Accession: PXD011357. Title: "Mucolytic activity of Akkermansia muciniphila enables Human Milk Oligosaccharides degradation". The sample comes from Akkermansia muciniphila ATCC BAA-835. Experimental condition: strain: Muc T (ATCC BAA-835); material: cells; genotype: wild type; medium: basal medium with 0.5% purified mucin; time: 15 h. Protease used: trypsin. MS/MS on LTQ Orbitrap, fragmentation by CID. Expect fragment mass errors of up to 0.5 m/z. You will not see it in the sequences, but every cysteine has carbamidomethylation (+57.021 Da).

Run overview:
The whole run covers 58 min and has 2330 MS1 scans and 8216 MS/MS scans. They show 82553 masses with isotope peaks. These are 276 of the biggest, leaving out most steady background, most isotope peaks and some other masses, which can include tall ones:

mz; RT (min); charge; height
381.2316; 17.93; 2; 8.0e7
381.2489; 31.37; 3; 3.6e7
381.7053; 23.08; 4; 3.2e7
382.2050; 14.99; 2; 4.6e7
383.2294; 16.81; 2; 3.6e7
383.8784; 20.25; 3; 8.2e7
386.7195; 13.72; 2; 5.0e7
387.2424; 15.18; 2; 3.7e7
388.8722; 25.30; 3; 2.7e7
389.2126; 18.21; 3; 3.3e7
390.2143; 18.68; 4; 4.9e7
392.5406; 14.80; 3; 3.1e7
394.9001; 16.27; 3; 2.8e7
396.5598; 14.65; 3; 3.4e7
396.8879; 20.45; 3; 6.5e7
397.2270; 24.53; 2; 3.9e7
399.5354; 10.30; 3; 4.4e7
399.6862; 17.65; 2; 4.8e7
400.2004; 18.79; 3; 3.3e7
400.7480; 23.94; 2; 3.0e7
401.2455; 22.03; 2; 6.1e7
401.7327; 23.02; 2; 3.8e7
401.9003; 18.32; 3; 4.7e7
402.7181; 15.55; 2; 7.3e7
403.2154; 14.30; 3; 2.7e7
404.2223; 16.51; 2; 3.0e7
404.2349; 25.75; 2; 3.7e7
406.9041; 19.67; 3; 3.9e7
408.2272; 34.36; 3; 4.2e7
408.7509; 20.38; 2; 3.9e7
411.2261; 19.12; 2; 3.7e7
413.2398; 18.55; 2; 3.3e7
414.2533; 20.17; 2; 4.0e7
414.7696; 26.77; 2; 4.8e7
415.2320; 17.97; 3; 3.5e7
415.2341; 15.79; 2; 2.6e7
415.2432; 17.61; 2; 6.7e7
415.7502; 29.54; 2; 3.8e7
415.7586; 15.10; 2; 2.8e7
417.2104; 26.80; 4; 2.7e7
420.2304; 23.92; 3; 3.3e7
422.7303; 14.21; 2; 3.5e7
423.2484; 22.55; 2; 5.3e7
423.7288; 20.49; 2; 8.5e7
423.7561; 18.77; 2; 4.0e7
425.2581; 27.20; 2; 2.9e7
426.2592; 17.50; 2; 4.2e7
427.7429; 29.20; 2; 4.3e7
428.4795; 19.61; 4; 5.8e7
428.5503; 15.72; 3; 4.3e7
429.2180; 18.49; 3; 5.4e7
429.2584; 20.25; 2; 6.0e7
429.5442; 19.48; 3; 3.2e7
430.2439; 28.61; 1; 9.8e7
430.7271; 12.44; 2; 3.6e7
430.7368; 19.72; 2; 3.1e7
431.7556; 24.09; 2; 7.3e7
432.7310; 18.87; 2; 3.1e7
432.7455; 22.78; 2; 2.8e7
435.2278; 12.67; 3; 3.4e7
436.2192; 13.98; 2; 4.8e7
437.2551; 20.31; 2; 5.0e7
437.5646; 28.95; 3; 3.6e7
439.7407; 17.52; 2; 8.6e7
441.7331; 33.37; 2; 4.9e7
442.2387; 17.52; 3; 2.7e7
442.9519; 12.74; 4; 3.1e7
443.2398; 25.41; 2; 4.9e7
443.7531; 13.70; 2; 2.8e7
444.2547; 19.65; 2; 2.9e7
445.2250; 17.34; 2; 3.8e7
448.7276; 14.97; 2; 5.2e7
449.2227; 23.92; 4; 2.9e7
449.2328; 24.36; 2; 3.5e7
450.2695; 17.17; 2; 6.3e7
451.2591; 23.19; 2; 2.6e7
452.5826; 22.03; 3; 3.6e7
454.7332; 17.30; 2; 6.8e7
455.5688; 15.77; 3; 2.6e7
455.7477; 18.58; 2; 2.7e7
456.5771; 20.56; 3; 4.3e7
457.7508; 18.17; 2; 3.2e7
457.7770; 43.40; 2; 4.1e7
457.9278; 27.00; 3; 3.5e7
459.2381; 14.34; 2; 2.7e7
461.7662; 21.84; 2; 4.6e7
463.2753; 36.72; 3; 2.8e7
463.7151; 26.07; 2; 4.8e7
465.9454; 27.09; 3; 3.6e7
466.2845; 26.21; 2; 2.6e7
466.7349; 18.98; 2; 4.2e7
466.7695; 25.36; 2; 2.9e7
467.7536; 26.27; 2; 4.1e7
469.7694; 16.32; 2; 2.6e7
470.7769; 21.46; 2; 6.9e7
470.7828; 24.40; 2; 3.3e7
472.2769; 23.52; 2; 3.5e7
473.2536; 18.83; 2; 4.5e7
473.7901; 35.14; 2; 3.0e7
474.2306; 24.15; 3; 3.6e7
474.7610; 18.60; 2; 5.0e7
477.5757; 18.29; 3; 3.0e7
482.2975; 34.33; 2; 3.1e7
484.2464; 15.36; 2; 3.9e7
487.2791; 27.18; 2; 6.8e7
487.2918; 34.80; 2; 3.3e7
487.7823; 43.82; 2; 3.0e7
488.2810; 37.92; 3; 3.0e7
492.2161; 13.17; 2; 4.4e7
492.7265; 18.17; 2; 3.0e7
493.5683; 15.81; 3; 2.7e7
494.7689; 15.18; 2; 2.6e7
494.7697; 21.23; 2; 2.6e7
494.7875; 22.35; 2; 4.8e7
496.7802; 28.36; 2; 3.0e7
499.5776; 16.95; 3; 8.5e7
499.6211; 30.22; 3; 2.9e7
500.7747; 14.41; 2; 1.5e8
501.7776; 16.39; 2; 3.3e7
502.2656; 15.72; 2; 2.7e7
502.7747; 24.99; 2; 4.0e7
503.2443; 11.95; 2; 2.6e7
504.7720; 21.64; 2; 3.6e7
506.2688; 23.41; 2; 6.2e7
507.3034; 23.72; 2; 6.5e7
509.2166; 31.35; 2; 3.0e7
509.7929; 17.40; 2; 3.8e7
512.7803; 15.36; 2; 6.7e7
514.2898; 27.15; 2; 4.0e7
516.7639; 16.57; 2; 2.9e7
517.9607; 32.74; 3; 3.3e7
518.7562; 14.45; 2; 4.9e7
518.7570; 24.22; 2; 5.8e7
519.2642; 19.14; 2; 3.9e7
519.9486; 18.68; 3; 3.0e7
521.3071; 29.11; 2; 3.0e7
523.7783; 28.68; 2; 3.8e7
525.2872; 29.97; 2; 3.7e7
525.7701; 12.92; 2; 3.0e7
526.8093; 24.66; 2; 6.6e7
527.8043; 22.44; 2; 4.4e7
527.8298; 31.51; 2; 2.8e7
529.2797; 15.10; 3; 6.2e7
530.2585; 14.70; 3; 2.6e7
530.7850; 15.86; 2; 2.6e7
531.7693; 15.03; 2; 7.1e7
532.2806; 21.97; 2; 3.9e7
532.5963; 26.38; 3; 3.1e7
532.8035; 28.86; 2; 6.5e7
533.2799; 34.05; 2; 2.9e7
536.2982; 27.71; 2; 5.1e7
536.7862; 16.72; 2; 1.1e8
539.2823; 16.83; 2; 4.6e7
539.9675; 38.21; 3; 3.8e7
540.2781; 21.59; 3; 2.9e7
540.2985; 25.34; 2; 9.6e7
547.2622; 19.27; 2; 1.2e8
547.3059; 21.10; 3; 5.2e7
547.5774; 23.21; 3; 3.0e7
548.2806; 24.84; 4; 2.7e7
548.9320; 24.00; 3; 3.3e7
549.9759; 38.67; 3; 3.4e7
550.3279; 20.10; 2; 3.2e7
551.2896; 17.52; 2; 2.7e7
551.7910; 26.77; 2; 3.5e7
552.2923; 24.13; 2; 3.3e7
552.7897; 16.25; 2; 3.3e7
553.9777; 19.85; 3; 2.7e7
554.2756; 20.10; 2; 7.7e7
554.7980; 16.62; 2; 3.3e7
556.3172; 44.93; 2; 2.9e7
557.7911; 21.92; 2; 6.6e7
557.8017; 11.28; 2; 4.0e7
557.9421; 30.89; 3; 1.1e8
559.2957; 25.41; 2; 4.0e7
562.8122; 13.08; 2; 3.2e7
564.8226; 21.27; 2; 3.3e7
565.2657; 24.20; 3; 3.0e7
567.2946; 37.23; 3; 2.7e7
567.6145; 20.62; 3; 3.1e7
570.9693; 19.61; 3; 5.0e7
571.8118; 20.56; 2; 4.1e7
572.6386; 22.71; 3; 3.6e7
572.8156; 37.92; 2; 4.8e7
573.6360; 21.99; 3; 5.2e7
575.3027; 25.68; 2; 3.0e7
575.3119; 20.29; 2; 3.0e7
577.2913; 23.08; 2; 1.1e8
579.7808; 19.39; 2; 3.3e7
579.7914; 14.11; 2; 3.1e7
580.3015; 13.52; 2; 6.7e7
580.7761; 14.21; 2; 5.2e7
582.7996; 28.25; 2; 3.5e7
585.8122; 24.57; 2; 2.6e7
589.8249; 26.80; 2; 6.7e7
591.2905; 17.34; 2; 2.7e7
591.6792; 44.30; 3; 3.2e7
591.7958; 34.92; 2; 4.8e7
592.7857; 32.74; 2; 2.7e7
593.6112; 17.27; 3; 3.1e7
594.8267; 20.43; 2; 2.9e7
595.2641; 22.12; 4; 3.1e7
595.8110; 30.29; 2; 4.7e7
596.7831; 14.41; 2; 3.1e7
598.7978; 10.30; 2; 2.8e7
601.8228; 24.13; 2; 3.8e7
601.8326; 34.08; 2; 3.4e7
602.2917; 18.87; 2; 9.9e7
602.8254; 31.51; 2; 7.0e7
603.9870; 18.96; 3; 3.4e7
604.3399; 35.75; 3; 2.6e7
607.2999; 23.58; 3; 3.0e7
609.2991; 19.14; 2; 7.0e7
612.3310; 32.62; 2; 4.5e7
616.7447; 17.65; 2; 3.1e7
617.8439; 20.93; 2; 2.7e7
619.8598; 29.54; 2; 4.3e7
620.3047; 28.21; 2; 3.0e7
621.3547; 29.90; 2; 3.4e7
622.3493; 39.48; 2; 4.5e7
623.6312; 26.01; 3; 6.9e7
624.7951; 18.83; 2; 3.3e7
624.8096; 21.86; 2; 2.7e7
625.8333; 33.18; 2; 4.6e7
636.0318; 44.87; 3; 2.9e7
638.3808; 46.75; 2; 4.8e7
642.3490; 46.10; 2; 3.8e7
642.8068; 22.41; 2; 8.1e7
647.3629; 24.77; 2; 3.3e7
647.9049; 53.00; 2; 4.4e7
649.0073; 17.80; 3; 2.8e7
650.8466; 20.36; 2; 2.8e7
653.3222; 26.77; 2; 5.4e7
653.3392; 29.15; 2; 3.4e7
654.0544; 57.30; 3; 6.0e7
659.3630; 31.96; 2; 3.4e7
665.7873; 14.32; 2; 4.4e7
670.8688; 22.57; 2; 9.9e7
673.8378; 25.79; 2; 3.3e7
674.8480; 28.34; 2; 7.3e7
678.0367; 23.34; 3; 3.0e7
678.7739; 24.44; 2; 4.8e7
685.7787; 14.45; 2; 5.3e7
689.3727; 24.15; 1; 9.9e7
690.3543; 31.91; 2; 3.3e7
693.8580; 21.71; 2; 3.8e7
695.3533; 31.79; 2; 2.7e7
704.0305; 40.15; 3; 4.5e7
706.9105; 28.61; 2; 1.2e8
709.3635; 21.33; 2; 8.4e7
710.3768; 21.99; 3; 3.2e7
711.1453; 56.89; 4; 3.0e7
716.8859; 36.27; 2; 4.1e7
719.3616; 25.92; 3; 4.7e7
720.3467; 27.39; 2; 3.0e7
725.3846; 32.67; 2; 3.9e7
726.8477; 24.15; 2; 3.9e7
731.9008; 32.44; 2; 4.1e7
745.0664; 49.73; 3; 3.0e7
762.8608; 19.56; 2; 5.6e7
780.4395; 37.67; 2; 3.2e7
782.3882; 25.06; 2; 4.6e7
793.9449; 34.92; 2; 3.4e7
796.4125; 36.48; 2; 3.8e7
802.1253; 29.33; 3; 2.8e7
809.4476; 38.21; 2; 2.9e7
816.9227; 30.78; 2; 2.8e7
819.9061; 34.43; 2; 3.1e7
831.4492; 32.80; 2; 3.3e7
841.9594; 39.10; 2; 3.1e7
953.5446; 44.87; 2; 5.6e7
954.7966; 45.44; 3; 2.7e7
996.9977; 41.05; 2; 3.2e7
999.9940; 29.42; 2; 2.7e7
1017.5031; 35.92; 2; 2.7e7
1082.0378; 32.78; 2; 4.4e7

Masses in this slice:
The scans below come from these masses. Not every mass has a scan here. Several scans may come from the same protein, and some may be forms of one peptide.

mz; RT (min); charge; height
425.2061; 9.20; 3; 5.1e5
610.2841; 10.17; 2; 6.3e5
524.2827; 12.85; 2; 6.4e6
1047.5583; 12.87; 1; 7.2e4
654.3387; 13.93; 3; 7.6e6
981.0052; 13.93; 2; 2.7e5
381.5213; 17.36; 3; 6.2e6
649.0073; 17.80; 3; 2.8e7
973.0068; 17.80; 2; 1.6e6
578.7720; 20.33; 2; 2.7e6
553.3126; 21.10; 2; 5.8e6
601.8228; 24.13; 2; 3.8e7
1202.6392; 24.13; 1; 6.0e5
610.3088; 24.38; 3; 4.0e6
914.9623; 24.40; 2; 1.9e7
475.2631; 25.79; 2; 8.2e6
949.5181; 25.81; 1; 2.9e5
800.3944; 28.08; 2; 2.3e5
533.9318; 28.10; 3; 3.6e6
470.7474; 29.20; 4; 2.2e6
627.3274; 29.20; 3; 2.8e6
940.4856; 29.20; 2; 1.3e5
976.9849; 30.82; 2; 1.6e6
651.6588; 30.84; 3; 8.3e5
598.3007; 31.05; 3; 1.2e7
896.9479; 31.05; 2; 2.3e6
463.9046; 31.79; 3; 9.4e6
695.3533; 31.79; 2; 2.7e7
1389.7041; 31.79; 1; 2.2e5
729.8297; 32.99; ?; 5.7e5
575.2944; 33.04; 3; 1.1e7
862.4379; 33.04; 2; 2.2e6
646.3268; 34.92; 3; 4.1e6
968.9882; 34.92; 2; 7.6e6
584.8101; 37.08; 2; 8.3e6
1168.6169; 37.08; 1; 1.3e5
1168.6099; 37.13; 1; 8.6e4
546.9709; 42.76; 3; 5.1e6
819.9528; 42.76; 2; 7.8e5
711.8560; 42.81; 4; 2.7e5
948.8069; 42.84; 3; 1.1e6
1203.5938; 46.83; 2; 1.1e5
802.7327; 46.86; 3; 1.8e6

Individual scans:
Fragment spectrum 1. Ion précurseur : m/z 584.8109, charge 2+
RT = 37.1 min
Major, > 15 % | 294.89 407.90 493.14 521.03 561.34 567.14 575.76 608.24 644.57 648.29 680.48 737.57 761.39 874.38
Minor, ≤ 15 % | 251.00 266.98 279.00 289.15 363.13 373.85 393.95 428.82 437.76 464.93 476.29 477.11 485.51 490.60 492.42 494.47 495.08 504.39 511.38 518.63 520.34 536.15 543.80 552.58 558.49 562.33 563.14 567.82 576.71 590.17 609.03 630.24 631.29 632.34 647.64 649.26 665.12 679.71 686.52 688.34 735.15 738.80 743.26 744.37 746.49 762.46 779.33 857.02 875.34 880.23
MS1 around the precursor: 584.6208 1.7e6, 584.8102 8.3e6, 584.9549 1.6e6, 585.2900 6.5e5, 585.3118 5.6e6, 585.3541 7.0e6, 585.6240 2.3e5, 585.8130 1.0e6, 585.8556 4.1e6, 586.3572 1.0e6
Proposed peptide: FFLLSGNTNR, probability 99%
From: Peptidase M16 domain protein (Amuc_0576, B2UPD6)
Interpreted peaks:
y2 289.15
y4 504.39
y5 561.34
y6 648.29
y7 761.39
y8 874.38
y8(2+) 437.76
b2 294.89
b3 407.90
b4 521.03
b5 608.24
b7 779.33
b8 880.23
y6-18 630.24
y6-17 631.29
y7-18 743.26
b5-18 590.17
a2 266.98
a4 493.14
p-18(2+) 575.76
y5 13C 562.33
y6 13C 649.26
y7 13C 762.46
y8 13C 875.34

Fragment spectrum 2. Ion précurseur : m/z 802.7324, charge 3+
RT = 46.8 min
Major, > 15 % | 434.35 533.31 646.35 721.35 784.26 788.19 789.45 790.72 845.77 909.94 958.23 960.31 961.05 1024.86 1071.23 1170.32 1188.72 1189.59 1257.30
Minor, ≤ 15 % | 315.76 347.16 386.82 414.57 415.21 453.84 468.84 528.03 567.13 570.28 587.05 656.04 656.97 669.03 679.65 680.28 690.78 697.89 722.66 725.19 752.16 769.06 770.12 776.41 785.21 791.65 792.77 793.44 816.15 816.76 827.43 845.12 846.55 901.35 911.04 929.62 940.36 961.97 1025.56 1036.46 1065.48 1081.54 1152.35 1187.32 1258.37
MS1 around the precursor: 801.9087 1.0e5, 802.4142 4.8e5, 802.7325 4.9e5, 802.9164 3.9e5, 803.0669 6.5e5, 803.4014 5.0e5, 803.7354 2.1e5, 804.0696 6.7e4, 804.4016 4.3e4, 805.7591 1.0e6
Proposed peptide: EDLETQLQLQTAYLMHPGYR, probability 99%
From: Peptidase M16 domain protein (Amuc_0576, B2UPD6)
Interpreted peaks:
y8 1036.46
y11(2+) 669.03
y12(2+) 725.19
y13(2+) 789.45
y14(2+) 845.77
y15(2+) 909.94
y16(2+) 960.31
y17(2+) 1024.86
y18(2+) 1081.54
b7(2+) 415.21
b16(2+) 958.23
b5-18 570.28
b8-17 940.36

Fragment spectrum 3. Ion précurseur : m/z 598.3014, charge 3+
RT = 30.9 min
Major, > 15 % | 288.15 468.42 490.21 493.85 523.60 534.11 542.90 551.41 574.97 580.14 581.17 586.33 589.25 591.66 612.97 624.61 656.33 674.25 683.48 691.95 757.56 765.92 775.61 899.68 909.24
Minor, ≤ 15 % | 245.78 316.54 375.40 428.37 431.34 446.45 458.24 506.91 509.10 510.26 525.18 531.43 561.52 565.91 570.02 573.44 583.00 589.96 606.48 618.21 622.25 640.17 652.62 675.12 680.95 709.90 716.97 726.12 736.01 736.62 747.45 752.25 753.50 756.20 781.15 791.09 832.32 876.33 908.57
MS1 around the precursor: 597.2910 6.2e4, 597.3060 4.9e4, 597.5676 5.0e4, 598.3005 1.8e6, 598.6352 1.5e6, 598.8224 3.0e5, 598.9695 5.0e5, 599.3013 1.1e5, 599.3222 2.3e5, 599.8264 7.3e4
Proposed peptide: DKVFTTPQEDWAISR, probability 99%
From: Peptidase M16 domain protein (Amuc_0576, B2UPD6)
Interpreted peaks:
y6 747.45
y7 876.33
y9(2+) 551.41
y11(2+) 652.62
y12(2+) 726.12
y13(2+) 775.61
b4 490.21
b4(2+) 245.78
b10(2+) 581.17
b12(2+) 709.90
b11(2+) or b6-18 674.25

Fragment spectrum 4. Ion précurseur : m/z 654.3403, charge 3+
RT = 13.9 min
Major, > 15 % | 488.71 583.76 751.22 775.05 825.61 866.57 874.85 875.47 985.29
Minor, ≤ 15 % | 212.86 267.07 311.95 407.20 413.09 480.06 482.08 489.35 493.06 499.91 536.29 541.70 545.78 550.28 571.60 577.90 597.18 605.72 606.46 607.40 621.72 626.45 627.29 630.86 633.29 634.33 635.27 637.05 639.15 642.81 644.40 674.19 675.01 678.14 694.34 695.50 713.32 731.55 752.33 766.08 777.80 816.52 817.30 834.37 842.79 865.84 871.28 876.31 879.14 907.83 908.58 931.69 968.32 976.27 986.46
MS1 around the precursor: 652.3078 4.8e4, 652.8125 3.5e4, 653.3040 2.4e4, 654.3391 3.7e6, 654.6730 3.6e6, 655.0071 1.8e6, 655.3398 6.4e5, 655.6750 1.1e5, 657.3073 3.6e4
Proposed peptide: VIVTSNKENPQGSAEIM(+15.99)K, probability 99%
From: Peptidase M16 domain protein (Amuc_0576, B2UPD6)
Interpreted peaks:
y4 536.29
y6 694.34
y7 751.22
y9 976.27
y9(2+) 488.71
y10(2+) 545.78
y12(2+) 674.19
y13(2+) 731.55
y14(2+) 775.05
y15(2+) 825.61
y16(2+) 874.85
y16(3+) 583.76
b4 413.09
b8 871.28
b9 985.29
b11(2+) 605.72
b12(2+) 634.33
b15(2+) 777.80
b17(2+) 907.83
y6 13C 695.50
y7 13C 752.33
b9 13C 986.46

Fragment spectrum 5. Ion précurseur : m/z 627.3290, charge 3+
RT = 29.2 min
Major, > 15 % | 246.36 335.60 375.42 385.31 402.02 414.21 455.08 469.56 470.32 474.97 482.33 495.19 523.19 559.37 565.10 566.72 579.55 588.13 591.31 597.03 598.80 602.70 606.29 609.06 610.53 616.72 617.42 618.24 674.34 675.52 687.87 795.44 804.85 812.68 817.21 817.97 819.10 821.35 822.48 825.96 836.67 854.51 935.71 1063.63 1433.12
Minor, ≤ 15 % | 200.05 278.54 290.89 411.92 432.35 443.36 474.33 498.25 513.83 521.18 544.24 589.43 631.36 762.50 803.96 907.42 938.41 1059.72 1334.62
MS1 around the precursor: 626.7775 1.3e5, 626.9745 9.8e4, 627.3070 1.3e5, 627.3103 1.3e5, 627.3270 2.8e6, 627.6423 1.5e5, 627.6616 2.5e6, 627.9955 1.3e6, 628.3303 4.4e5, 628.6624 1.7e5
Proposed peptide: RAIEFGFNKEELAEAR, probability 99%
From: Peptidase M16 domain protein (Amuc_0576, B2UPD6)
Interpreted peaks:
y2 246.36
y3 375.42
y5 559.37
y9 1059.72
b4 470.32
b5 617.42
b6 674.34
b7 821.35
b8 935.71
b9 1063.63
b10(2+) 597.03
b14(2+) 817.97
b10-18(2+) 588.13
a5 589.43
b5 13C 618.24

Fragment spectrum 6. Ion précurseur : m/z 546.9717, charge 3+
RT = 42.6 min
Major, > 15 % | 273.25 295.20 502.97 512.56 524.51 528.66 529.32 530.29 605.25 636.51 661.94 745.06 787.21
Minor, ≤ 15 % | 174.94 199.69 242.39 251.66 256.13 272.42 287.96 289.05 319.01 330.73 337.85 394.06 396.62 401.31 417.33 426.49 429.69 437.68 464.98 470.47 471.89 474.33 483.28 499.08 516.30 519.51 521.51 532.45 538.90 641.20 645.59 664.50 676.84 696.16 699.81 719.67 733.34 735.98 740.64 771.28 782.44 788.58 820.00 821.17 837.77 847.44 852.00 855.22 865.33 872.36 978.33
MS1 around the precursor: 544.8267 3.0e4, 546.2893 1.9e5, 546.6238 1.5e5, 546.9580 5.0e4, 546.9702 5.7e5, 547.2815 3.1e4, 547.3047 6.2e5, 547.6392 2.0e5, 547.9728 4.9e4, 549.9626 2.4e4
Proposed peptide: NWKPALAAIEQELR, probability 98%
From: Peptidase M16 domain protein (Amuc_0576, B2UPD6)
Interpreted peaks:
y1 174.94
y2 287.96
y4(2+) 273.25
y6 787.21
y6(2+) 394.06
y7(2+) 429.69
y9(2+) 521.51
b8(2+) 426.49
b9(2+) 483.28
b13(2+) 733.34
b10-18(2+) 538.90

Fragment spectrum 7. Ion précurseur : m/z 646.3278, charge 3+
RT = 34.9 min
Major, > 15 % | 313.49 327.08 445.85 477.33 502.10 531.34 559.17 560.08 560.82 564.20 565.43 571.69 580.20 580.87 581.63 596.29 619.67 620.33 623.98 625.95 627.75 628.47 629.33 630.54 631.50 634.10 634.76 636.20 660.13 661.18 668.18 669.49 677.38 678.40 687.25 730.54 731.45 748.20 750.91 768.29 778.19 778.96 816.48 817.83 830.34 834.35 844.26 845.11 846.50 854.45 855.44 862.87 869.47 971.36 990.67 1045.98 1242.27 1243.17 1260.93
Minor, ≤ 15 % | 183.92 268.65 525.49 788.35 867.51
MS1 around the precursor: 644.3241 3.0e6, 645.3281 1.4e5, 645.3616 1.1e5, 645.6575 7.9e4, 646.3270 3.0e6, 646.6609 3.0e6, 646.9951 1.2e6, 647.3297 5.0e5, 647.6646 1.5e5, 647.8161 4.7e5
Proposed peptide: TETTDLGVTQLTLSNGMR, probability 90%
From: Peptidase M16 domain protein (Amuc_0576, B2UPD6)
Interpreted peaks:
y4 477.33
y5 564.20
y6 677.38
y7 778.19
y10(2+) 560.82
b11(2+) 580.20
b15(2+) 788.35
b16(2+) 816.48
b13-18(2+) 678.40
b15-18(2+) 778.96

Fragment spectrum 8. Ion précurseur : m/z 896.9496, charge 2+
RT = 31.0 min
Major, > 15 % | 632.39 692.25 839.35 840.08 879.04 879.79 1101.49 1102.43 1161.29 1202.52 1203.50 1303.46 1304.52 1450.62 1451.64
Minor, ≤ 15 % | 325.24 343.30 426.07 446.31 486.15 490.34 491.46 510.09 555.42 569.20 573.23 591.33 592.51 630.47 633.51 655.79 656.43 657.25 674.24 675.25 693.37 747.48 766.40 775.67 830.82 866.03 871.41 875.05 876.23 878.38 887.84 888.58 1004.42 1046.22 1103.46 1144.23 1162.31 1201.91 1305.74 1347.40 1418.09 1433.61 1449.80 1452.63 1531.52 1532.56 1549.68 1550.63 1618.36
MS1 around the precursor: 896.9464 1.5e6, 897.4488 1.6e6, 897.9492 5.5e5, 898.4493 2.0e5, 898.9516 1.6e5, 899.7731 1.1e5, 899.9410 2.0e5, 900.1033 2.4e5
Proposed peptide: DKVFTTPQEDWAISR, probability 99%
From: Peptidase M16 domain protein (Amuc_0576, B2UPD6)
Interpreted peaks:
y4 446.31
y5 632.39
y8 1004.42
y9 1101.49
y10 1202.52
y11 1303.46
y12 1450.62
y13 1549.68
y14(2+) 839.35
b4 490.34
b5 591.33
b6 692.25
y12-17 1433.61
b3-18 325.24
b5-18 573.23
b6-18 674.24
p-18(2+) 887.84
b4 13C 491.46
b5 13C 592.51
y5 13C 633.51
b6 13C 693.37
y9 13C 1102.43
y10 13C 1203.50
y11 13C 1304.52
y12 13C 1451.64
y13 13C 1550.63

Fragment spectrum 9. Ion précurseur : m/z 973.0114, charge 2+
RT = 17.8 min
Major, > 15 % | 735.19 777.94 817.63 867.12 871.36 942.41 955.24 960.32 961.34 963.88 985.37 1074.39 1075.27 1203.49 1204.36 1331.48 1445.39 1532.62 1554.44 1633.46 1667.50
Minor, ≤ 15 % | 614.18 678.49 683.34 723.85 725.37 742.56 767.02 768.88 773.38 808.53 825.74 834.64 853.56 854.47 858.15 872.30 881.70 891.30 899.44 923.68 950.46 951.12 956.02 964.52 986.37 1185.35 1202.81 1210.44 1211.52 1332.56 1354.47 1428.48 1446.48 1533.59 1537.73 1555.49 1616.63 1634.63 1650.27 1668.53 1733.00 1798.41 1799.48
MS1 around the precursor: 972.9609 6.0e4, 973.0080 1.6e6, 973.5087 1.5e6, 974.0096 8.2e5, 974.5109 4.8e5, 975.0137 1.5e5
Relative to scan 4, the neutral mass is about 15.99 Da lighter. Shared peaks include that scan's b8, b9 and b15(2+). Moved by the same mass, divided by the ion's charge: scan 4's y7 to 735.19, y9 to 960.32, y14(2+) to 767.02, y15(2+) to 817.63, y16(2+) to 867.12.
Proposed peptide: VIVTSNKENPQGSAEIMK, probability 99%
From: Peptidase M16 domain protein (Amuc_0576, B2UPD6)
Interpreted peaks:
y7 735.19
y9 960.32
y10 1074.39
y11 1203.49
y12 1331.48
y14 1532.62
y14(2+) 767.02
y15(2+) 817.63
y16(2+) 867.12
b6 614.18
b8 871.36
b9 985.37
b11 1210.44
b13 1354.47
b15(2+) 777.94
y9-18 942.41
y11-18 1185.35
y13-17 1428.48
y15-17 1616.63
b7-17 725.37
p-18(2+) 963.88
b8 13C 872.30
y9 13C 961.34
b9 13C 986.37
y10 13C 1075.27
y11 13C 1204.36
b11 13C 1211.52
y12 13C 1332.56
y14 13C 1533.59

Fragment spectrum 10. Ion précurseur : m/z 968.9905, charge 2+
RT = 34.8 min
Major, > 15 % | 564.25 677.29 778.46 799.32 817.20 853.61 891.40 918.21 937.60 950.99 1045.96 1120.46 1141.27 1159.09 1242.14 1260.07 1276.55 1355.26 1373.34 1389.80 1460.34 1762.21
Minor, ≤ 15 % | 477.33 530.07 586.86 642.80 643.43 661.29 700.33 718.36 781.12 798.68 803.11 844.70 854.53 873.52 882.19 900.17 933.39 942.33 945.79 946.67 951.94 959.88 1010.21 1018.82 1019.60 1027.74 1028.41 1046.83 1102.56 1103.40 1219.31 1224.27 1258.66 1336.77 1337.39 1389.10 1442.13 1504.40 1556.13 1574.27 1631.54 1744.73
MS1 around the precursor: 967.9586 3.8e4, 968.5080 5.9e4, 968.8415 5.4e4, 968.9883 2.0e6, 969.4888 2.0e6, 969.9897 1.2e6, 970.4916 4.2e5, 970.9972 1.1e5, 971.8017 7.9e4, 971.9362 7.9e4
The same neutral mass as scan 7, at another charge and at about the same time. The peaks in common include that scan's y4, y5, y6 and y7.
Proposed peptide: TETTDLGVTQLTLSNGMR, probability 99%
From: Peptidase M16 domain protein (Amuc_0576, B2UPD6)
Interpreted peaks:
y4 477.33
y5 564.25
y6 677.29
y7 778.46
y8 891.40
y9 1019.60
y10 1120.46
y11 1219.31
y12 1276.55
y13 1389.80
b6 661.29
b7 718.36
b8 817.20
b9 918.21
b13 1373.34
b16 1631.54
y8-18 873.52
y10-18 1102.56
y10-17 1103.40
y12-18 1258.66
b5-18 530.07
b7-18 700.33
b8-18 799.32
b9-18 900.17
b10-18 1028.41
b17-18 1744.73
p-18(2+) 959.88

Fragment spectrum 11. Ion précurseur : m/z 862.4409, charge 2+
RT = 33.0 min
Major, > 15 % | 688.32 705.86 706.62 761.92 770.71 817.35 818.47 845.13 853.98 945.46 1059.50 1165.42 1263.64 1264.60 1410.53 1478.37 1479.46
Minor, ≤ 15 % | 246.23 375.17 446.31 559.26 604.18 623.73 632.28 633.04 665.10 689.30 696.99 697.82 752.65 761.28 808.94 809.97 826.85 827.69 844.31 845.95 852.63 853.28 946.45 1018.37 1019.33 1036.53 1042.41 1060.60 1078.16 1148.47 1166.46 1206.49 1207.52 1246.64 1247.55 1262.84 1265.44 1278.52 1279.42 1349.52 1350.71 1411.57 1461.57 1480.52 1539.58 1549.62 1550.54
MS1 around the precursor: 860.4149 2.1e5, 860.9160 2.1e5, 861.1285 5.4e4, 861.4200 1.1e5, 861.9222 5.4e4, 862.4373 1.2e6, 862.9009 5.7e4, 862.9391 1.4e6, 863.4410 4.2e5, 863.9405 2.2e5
Against scan 5, the neutral mass is about 156.10 Da lighter. The peaks in common include that scan's y2, y3, y5 and y9.
Proposed peptide: AIEFGFNKEELAEAR, probability 99%
From: Peptidase M16 domain protein (Amuc_0576, B2UPD6)
Interpreted peaks:
y2 246.23
y3 375.17
y4 446.31
y5 559.26
y6 688.32
y7 817.35
y8 945.46
y9 1059.50
y10 1206.49
y11 1263.64
y11(2+) 632.28
y12 1410.53
y12(2+) 705.86
y13 1539.58
y13(2+) 770.71
y14(2+) 826.85
b9 1036.53
b10 1165.42
b11 1278.52
b12 1349.52
b14 1549.62
y9-17 1042.41
y11-17 1246.64
y12-18(2+) 696.99
b7-18 761.28
b9-18 1018.37
b10-17 1148.47
b13-17 1461.57
p-18(2+) 853.28
y6 13C 689.30
y7 13C 818.47
y8 13C 946.45
y9 13C 1060.60
b10 13C 1166.46
y10 13C 1207.52
y11-17 13C 1247.55
y11 13C 1264.60
b11 13C 1279.42
b12 13C 1350.71
y12 13C 1411.57
b14 13C 1550.54

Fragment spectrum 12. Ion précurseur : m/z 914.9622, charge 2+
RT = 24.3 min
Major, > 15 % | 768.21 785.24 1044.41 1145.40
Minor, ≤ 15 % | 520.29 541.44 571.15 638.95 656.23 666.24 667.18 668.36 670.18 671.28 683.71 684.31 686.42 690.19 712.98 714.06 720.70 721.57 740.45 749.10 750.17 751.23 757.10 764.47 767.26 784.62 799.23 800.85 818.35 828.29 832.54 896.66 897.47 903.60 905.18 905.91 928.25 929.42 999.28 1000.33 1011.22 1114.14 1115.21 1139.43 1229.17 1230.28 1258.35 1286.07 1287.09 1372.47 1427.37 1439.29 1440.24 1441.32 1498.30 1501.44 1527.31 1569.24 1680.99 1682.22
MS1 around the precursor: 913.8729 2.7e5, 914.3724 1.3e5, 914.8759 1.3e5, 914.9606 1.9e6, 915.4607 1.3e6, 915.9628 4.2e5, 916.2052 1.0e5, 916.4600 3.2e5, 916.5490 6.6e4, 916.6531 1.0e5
Proposed peptide: EVVENLTPEQCQAALK, probability 99%
From: Peptidase M16 domain protein (Amuc_0576, B2UPD6)
Interpreted peaks:
y6 690.19
y7 818.35
y9 1044.41
y10 1145.40
y11 1258.35
y12 1372.47
y13(2+) 751.23
y14(2+) 800.85
b6 684.31
b7 785.24
b6-18 666.24
b6-17 667.18
b7-18 767.26
b7-17 768.21
a6 656.23
p-18(2+) 905.91
b6-17 13C 668.36

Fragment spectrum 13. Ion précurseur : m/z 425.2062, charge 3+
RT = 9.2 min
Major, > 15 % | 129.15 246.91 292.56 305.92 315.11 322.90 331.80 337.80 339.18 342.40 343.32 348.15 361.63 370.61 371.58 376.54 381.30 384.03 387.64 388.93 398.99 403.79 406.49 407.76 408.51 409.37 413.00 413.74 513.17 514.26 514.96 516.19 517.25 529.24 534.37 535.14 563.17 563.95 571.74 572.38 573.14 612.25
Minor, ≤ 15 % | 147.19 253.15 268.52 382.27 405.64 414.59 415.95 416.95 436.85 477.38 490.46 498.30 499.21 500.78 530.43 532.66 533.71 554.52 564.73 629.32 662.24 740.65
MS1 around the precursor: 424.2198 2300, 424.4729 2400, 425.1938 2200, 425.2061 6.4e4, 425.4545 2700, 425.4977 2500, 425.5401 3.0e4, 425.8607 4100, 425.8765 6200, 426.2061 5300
Proposed peptide: MDHEVQGAMKK, probability 99%
From: Peptidase M16 domain protein (Amuc_0576, B2UPD6)
Interpreted peaks:
y1 147.19
y3 406.49
y4 477.38
y5 534.37
y6(2+) 331.80
y7(2+) 381.30
y9(2+) 514.26
y9(3+) 343.32
y10(2+) 571.74
b4 513.17
b5 612.25
b6(2+) 370.61
b7(2+) 398.99

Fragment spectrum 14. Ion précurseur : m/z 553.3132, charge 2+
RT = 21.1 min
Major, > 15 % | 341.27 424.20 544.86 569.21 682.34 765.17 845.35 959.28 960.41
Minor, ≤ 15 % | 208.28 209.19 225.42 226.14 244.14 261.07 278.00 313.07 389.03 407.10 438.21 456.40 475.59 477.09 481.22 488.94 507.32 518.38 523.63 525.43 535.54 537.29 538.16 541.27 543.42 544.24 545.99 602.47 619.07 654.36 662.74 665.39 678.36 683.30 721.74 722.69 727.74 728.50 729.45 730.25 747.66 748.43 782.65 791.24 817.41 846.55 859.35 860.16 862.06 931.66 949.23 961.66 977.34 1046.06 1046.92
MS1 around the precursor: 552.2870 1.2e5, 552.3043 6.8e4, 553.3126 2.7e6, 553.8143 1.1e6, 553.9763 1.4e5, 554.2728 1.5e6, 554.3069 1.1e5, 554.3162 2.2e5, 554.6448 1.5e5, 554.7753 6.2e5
Proposed peptide: RAIPMIYNK, probability 99%
From: Peptidase M16 domain protein (Amuc_0576, B2UPD6)
Interpreted peaks:
y2 261.07
y3 424.20
y4 537.29
y6 765.17
y8 949.23
b3 341.27
b5 569.21
b6 682.34
b7 845.35
b8 959.28
y2-17 244.14
a3 313.07
a5 541.27
a6 654.36
a7 817.41
p-18(2+) 544.24
b6 13C 683.30
b8 13C 960.41

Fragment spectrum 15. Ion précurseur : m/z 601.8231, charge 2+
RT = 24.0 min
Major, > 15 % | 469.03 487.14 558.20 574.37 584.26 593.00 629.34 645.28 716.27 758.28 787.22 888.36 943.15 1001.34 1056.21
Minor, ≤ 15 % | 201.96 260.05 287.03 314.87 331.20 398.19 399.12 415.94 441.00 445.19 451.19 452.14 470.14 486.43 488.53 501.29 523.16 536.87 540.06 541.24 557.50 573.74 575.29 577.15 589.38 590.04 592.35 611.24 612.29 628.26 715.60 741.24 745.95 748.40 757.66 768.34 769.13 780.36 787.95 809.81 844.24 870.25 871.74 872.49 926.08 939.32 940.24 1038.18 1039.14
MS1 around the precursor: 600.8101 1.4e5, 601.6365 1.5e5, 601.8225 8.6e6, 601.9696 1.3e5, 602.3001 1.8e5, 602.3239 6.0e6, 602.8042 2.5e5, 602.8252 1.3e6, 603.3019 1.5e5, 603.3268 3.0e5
Proposed peptide: SNITAAAENAIK, probability 99%
From: Peptidase M16 domain protein (Amuc_0576, B2UPD6)
Interpreted peaks:
y2 260.05
y3 331.20
y4 445.19
y5 574.37
y6 645.28
y7 716.27
y8 787.22
y9 888.36
y10 1001.34
y10(2+) 501.29
b2 201.96
b3 314.87
b4 415.94
b5 487.14
b6 558.20
b7 629.34
b8 758.28
b9 872.49
b10 943.15
b11 1056.21
y6-17 628.26
b4-18 398.19
b4-17 399.12
b5-18 469.03
b6-18 540.06
b7-18 611.24
b7-17 612.29
b8-17 741.24
a3 287.03
p-18(2+) 593.00
y5 13C 575.29

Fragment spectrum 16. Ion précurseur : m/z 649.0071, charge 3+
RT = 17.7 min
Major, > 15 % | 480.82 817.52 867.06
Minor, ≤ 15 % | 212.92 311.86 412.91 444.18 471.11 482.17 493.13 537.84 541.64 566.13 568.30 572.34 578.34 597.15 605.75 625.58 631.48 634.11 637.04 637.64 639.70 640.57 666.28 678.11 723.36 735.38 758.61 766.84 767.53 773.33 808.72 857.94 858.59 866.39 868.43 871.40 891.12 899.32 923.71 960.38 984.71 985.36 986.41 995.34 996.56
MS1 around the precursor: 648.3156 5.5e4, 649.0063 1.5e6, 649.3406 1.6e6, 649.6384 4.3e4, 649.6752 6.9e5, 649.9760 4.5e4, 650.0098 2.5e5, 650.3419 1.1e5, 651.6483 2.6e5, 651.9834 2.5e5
The same neutral mass as scan 9, at another charge and at about the same time. Shared peaks include scan 9's b8, b9, y7, y9, y14(2+), y15(2+) and y16(2+).
Proposed peptide: VIVTSNKENPQGSAEIMK, probability 99%
From: Peptidase M16 domain protein (Amuc_0576, B2UPD6)
Interpreted peaks:
y7 735.38
y9 960.38
y9(2+) 480.82
y10(2+) 537.84
y13(2+) 723.36
y14(2+) 766.84
y15(2+) 817.52
y16(2+) 867.06
y16(3+) 578.34
b2 212.92
b8 871.40
b9 985.36
b11(2+) 605.75
y16-18(2+) 857.94
b5-18 482.17
b9 13C 986.41

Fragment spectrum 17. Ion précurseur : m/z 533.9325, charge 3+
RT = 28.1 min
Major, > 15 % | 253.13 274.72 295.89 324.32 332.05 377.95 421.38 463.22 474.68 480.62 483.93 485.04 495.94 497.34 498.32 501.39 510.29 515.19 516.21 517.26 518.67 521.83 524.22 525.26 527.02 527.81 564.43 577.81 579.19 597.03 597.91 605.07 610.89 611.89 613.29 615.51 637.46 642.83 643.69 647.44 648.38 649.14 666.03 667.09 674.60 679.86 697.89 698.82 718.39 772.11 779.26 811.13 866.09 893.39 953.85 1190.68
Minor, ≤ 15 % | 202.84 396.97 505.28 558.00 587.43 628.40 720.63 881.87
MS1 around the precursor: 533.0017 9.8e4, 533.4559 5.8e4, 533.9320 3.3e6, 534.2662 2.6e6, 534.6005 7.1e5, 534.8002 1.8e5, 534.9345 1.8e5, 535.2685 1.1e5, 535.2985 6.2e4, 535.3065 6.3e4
Proposed peptide: DHSNDELAAIMAGKK, probability 99%
From: Peptidase M16 domain protein (Amuc_0576, B2UPD6)
Interpreted peaks:
y6 647.44
y6(2+) 324.32
y7 718.39
y13(2+) 674.60
y14(3+) 495.94
b2 253.13
y10(2+) or y5-18 516.21

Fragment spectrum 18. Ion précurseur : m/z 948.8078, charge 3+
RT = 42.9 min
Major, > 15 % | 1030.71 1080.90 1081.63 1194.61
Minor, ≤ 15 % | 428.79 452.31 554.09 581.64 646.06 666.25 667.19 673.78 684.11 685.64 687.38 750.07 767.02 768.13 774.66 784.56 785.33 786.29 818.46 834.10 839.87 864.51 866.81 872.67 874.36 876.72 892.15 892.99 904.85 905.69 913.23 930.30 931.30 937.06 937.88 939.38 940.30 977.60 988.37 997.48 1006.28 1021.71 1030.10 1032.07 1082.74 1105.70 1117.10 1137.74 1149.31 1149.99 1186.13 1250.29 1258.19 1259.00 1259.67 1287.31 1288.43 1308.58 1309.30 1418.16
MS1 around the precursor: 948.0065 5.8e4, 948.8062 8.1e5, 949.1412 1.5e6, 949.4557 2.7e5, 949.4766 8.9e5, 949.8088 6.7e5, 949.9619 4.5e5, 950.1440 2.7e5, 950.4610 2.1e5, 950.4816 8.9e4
Proposed peptide: EVVENLTPEQCQAALKEAWTGAFPR, probability 99%
From: Peptidase M16 domain protein (Amuc_0576, B2UPD6)
Interpreted peaks:
y12(2+) 673.78
y18(2+) 1030.71
y19(2+) 1080.90
y20(2+) 1137.74
y21(2+) 1194.61
y22(2+) 1259.00
y22(3+) 839.87
y23(2+) 1308.58
b18(2+) 1006.28
y22-18(2+) 1250.29
b6-18 666.25

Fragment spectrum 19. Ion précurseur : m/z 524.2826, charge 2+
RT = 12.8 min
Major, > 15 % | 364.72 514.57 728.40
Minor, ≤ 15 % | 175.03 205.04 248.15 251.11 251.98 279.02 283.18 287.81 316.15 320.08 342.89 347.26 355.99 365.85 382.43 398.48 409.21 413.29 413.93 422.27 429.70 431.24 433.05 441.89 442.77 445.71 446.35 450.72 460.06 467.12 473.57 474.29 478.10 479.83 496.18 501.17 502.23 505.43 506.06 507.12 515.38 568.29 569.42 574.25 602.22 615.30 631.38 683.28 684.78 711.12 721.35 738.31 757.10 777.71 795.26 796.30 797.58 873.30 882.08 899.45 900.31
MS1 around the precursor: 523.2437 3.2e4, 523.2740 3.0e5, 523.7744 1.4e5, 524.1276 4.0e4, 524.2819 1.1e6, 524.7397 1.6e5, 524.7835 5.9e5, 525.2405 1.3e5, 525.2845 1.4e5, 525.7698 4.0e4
Proposed peptide: FGDPGKVTAR, probability 99%
From: Peptidase M16 domain protein (Amuc_0576, B2UPD6)
Interpreted peaks:
y3 347.26
y4 446.35
y6 631.38
y7 728.40
y7(2+) 364.72
y8(2+) 422.27
y9(2+) 450.72
b2 205.04
b3 320.08
b9 873.30

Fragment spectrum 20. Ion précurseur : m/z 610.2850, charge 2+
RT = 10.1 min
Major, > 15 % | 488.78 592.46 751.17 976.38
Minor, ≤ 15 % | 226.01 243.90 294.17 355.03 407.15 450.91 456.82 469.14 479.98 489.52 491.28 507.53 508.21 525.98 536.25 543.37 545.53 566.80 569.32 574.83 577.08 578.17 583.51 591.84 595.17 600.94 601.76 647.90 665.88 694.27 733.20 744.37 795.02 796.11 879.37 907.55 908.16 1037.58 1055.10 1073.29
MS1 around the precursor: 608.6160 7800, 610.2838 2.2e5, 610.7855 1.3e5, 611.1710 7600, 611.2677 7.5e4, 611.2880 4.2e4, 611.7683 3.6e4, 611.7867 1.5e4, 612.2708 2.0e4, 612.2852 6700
Relative to scan 4, this peptide measures about 741.44 Da lighter. Recurring here: scan 4's y4, y6, y7, y9 and y9(2+). Moved by the same mass: scan 4's b9 to 243.90 (b2 here).
Proposed peptide: ENPQGSAEIM(+15.99)K, probability 99%
From: Peptidase M16 domain protein (Amuc_0576, B2UPD6)
Interpreted peaks:
y2 294.17
y3 407.15
y4 536.25
y6 694.27
y7 751.17
y8 879.37
y9 976.38
y9(2+) 488.78
b2 243.90
b4 469.14
b10 1073.29
y7-18 733.20
b2-18 226.01
b5-18 508.21
b6-18 595.17
p-18(2+) 600.94

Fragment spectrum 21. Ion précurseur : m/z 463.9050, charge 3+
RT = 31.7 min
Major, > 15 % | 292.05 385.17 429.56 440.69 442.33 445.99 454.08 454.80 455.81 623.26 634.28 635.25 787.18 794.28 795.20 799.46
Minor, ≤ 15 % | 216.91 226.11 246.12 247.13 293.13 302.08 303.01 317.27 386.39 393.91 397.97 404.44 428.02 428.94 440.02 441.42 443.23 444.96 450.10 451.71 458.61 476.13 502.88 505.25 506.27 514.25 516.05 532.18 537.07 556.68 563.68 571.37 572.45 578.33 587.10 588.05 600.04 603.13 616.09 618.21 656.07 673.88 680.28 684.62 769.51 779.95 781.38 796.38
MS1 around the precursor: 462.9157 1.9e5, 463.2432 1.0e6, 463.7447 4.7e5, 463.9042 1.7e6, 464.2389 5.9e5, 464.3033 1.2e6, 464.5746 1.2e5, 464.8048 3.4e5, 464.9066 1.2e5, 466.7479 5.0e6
Proposed peptide: SEDLASAIAQSAAR, probability 99%
From: Peptidase M16 domain protein (Amuc_0576, B2UPD6)
Interpreted peaks:
y2 246.12
y5 532.18
y12(2+) 587.10
b2 216.91
b4 444.96
b5 516.05
b8 787.18
b9(2+) 429.56
b11(2+) 537.07
b8-18(2+) or y8-18(2+) 385.17
b8(2+) or y8(2+) 393.91
y6 or b6 603.13

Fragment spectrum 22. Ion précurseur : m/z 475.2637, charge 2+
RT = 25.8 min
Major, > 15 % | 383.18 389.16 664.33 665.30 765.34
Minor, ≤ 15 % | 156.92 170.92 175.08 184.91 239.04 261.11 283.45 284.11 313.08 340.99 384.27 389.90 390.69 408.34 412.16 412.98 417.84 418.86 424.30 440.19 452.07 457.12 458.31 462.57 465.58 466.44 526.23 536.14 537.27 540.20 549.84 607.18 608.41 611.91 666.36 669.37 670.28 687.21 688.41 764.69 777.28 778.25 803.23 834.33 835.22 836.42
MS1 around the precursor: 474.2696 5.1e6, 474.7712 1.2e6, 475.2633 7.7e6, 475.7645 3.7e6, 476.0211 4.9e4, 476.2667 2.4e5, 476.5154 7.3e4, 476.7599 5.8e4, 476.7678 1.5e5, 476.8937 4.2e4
Against scan 14, the neutral mass is about 156.10 Da lighter. Shared peaks include that scan's y2 and y6. Moved by the same mass: that scan's b3 to 184.91 (b2 here).
Proposed peptide: AIPMIYNK, probability 98%
From: Peptidase M16 domain protein (Amuc_0576, B2UPD6)
Interpreted peaks:
y2 261.11
y6 765.34
y6(2+) 383.18
b2 184.91

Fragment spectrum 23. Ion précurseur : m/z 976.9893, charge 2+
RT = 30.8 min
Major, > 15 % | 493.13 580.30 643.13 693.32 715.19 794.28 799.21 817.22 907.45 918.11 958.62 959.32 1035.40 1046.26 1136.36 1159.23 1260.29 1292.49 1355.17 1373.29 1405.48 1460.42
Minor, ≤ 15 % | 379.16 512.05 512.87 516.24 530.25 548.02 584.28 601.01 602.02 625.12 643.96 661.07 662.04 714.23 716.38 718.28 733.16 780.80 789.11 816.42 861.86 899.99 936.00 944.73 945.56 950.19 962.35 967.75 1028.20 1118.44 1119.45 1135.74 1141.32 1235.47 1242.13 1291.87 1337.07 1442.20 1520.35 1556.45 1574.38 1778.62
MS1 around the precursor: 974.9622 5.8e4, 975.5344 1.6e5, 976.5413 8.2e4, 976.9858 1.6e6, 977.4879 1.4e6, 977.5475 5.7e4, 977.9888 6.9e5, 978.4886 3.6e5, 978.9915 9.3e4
Compared with scan 10, this peptide measures about 16.00 Da heavier. Recurring here: scan 10's b6, b7, b8, b9 and b13. Shifted by that mass: that scan's y4 to 493.13, y5 to 580.30, y6 to 693.32, y7 to 794.28, y8 to 907.45.
Proposed peptide: TETTDLGVTQLTLSNGM(+15.99)R, probability 99%
From: Peptidase M16 domain protein (Amuc_0576, B2UPD6)
Interpreted peaks:
y3 379.16
y4 493.13
y5 580.30
y6 693.32
y7 794.28
y8 907.45
y9 1035.40
y10 1136.36
y11 1235.47
y12 1292.49
y13 1405.48
y16(2+) 861.86
b5 548.02
b6 661.07
b7 718.28
b8 817.22
b9 918.11
b10 1046.26
b11 1159.23
b12 1260.29
b13 1373.29
b14 1460.42
b15 1574.38
b17 1778.62
y10-18 1118.44
y10-17 1119.45
b5-18 530.25
b6-18 643.13
b8-18 799.21
b10-18 1028.20
b11-18 1141.32
b15-18 1556.45
a8 789.11
p-18(2+) 967.75
b6-18 13C 643.96
b6 13C 662.04

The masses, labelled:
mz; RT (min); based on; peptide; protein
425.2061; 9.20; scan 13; MDHEVQGAMKK; Peptidase M16 domain protein (B2UPD6)
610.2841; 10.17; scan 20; ENPQGSAEIM(+15.99)K; Peptidase M16 domain protein (B2UPD6)
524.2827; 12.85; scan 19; FGDPGKVTAR; Peptidase M16 domain protein (B2UPD6)
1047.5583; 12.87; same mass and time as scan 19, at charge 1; FGDPGKVTAR; Peptidase M16 domain protein (B2UPD6)
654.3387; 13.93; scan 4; VIVTSNKENPQGSAEIM(+15.99)K; Peptidase M16 domain protein (B2UPD6)
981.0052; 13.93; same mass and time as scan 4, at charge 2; VIVTSNKENPQGSAEIM(+15.99)K; Peptidase M16 domain protein (B2UPD6)
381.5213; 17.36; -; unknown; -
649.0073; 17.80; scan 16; VIVTSNKENPQGSAEIMK; Peptidase M16 domain protein (B2UPD6)
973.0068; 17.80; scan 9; VIVTSNKENPQGSAEIMK; Peptidase M16 domain protein (B2UPD6)
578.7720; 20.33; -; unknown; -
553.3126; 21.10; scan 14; RAIPMIYNK; Peptidase M16 domain protein (B2UPD6)
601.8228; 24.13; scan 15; SNITAAAENAIK; Peptidase M16 domain protein (B2UPD6)
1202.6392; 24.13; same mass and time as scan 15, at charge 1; SNITAAAENAIK; Peptidase M16 domain protein (B2UPD6)
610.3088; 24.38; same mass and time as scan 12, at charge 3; EVVENLTPEQCQAALK; Peptidase M16 domain protein (B2UPD6)
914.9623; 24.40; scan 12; EVVENLTPEQCQAALK; Peptidase M16 domain protein (B2UPD6)
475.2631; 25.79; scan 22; AIPMIYNK; Peptidase M16 domain protein (B2UPD6)
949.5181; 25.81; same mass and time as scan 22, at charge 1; AIPMIYNK; Peptidase M16 domain protein (B2UPD6)
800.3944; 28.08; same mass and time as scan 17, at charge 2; DHSNDELAAIMAGKK; Peptidase M16 domain protein (B2UPD6)
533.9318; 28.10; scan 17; DHSNDELAAIMAGKK; Peptidase M16 domain protein (B2UPD6)
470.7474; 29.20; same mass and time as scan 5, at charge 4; RAIEFGFNKEELAEAR; Peptidase M16 domain protein (B2UPD6)
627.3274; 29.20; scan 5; RAIEFGFNKEELAEAR; Peptidase M16 domain protein (B2UPD6)
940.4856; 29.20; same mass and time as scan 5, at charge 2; RAIEFGFNKEELAEAR; Peptidase M16 domain protein (B2UPD6)
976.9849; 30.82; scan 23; TETTDLGVTQLTLSNGM(+15.99)R; Peptidase M16 domain protein (B2UPD6)
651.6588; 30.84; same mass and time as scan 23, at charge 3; TETTDLGVTQLTLSNGM(+15.99)R; Peptidase M16 domain protein (B2UPD6)
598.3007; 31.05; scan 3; DKVFTTPQEDWAISR; Peptidase M16 domain protein (B2UPD6)
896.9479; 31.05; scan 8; DKVFTTPQEDWAISR; Peptidase M16 domain protein (B2UPD6)
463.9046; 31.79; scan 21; SEDLASAIAQSAAR; Peptidase M16 domain protein (B2UPD6)
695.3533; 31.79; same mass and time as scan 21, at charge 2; SEDLASAIAQSAAR; Peptidase M16 domain protein (B2UPD6)
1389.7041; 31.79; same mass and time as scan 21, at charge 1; SEDLASAIAQSAAR; Peptidase M16 domain protein (B2UPD6)
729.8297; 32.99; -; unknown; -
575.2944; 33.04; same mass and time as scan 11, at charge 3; AIEFGFNKEELAEAR; Peptidase M16 domain protein (B2UPD6)
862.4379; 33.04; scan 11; AIEFGFNKEELAEAR; Peptidase M16 domain protein (B2UPD6)
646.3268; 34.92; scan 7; TETTDLGVTQLTLSNGMR; Peptidase M16 domain protein (B2UPD6)
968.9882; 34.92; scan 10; TETTDLGVTQLTLSNGMR; Peptidase M16 domain protein (B2UPD6)
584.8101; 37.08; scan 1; FFLLSGNTNR; Peptidase M16 domain protein (B2UPD6)
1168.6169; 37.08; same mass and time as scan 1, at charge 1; FFLLSGNTNR; Peptidase M16 domain protein (B2UPD6)
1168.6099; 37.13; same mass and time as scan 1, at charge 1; FFLLSGNTNR; Peptidase M16 domain protein (B2UPD6)
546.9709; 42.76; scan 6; NWKPALAAIEQELR; Peptidase M16 domain protein (B2UPD6)
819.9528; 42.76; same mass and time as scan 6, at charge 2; NWKPALAAIEQELR; Peptidase M16 domain protein (B2UPD6)
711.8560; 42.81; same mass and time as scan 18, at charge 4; EVVENLTPEQCQAALKEAWTGAFPR; Peptidase M16 domain protein (B2UPD6)
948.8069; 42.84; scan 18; EVVENLTPEQCQAALKEAWTGAFPR; Peptidase M16 domain protein (B2UPD6)
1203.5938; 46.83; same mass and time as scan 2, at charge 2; EDLETQLQLQTAYLMHPGYR; Peptidase M16 domain protein (B2UPD6)
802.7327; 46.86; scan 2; EDLETQLQLQTAYLMHPGYR; Peptidase M16 domain protein (B2UPD6)

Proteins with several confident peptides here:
- Scans 1, 2, 3, 4, 5, 6, 7, 8, 9, 10, 11, 12, 13, 14, 15, 16, 17, 18, 19, 20, 21, 22 and 23: 18 peptides of Peptidase M16 domain protein (Amuc_0576, B2UPD6). These scans cover residues 336-377, 384-455, 480-507, 555-569, 580-609 and 618-637 of its 1442 residues.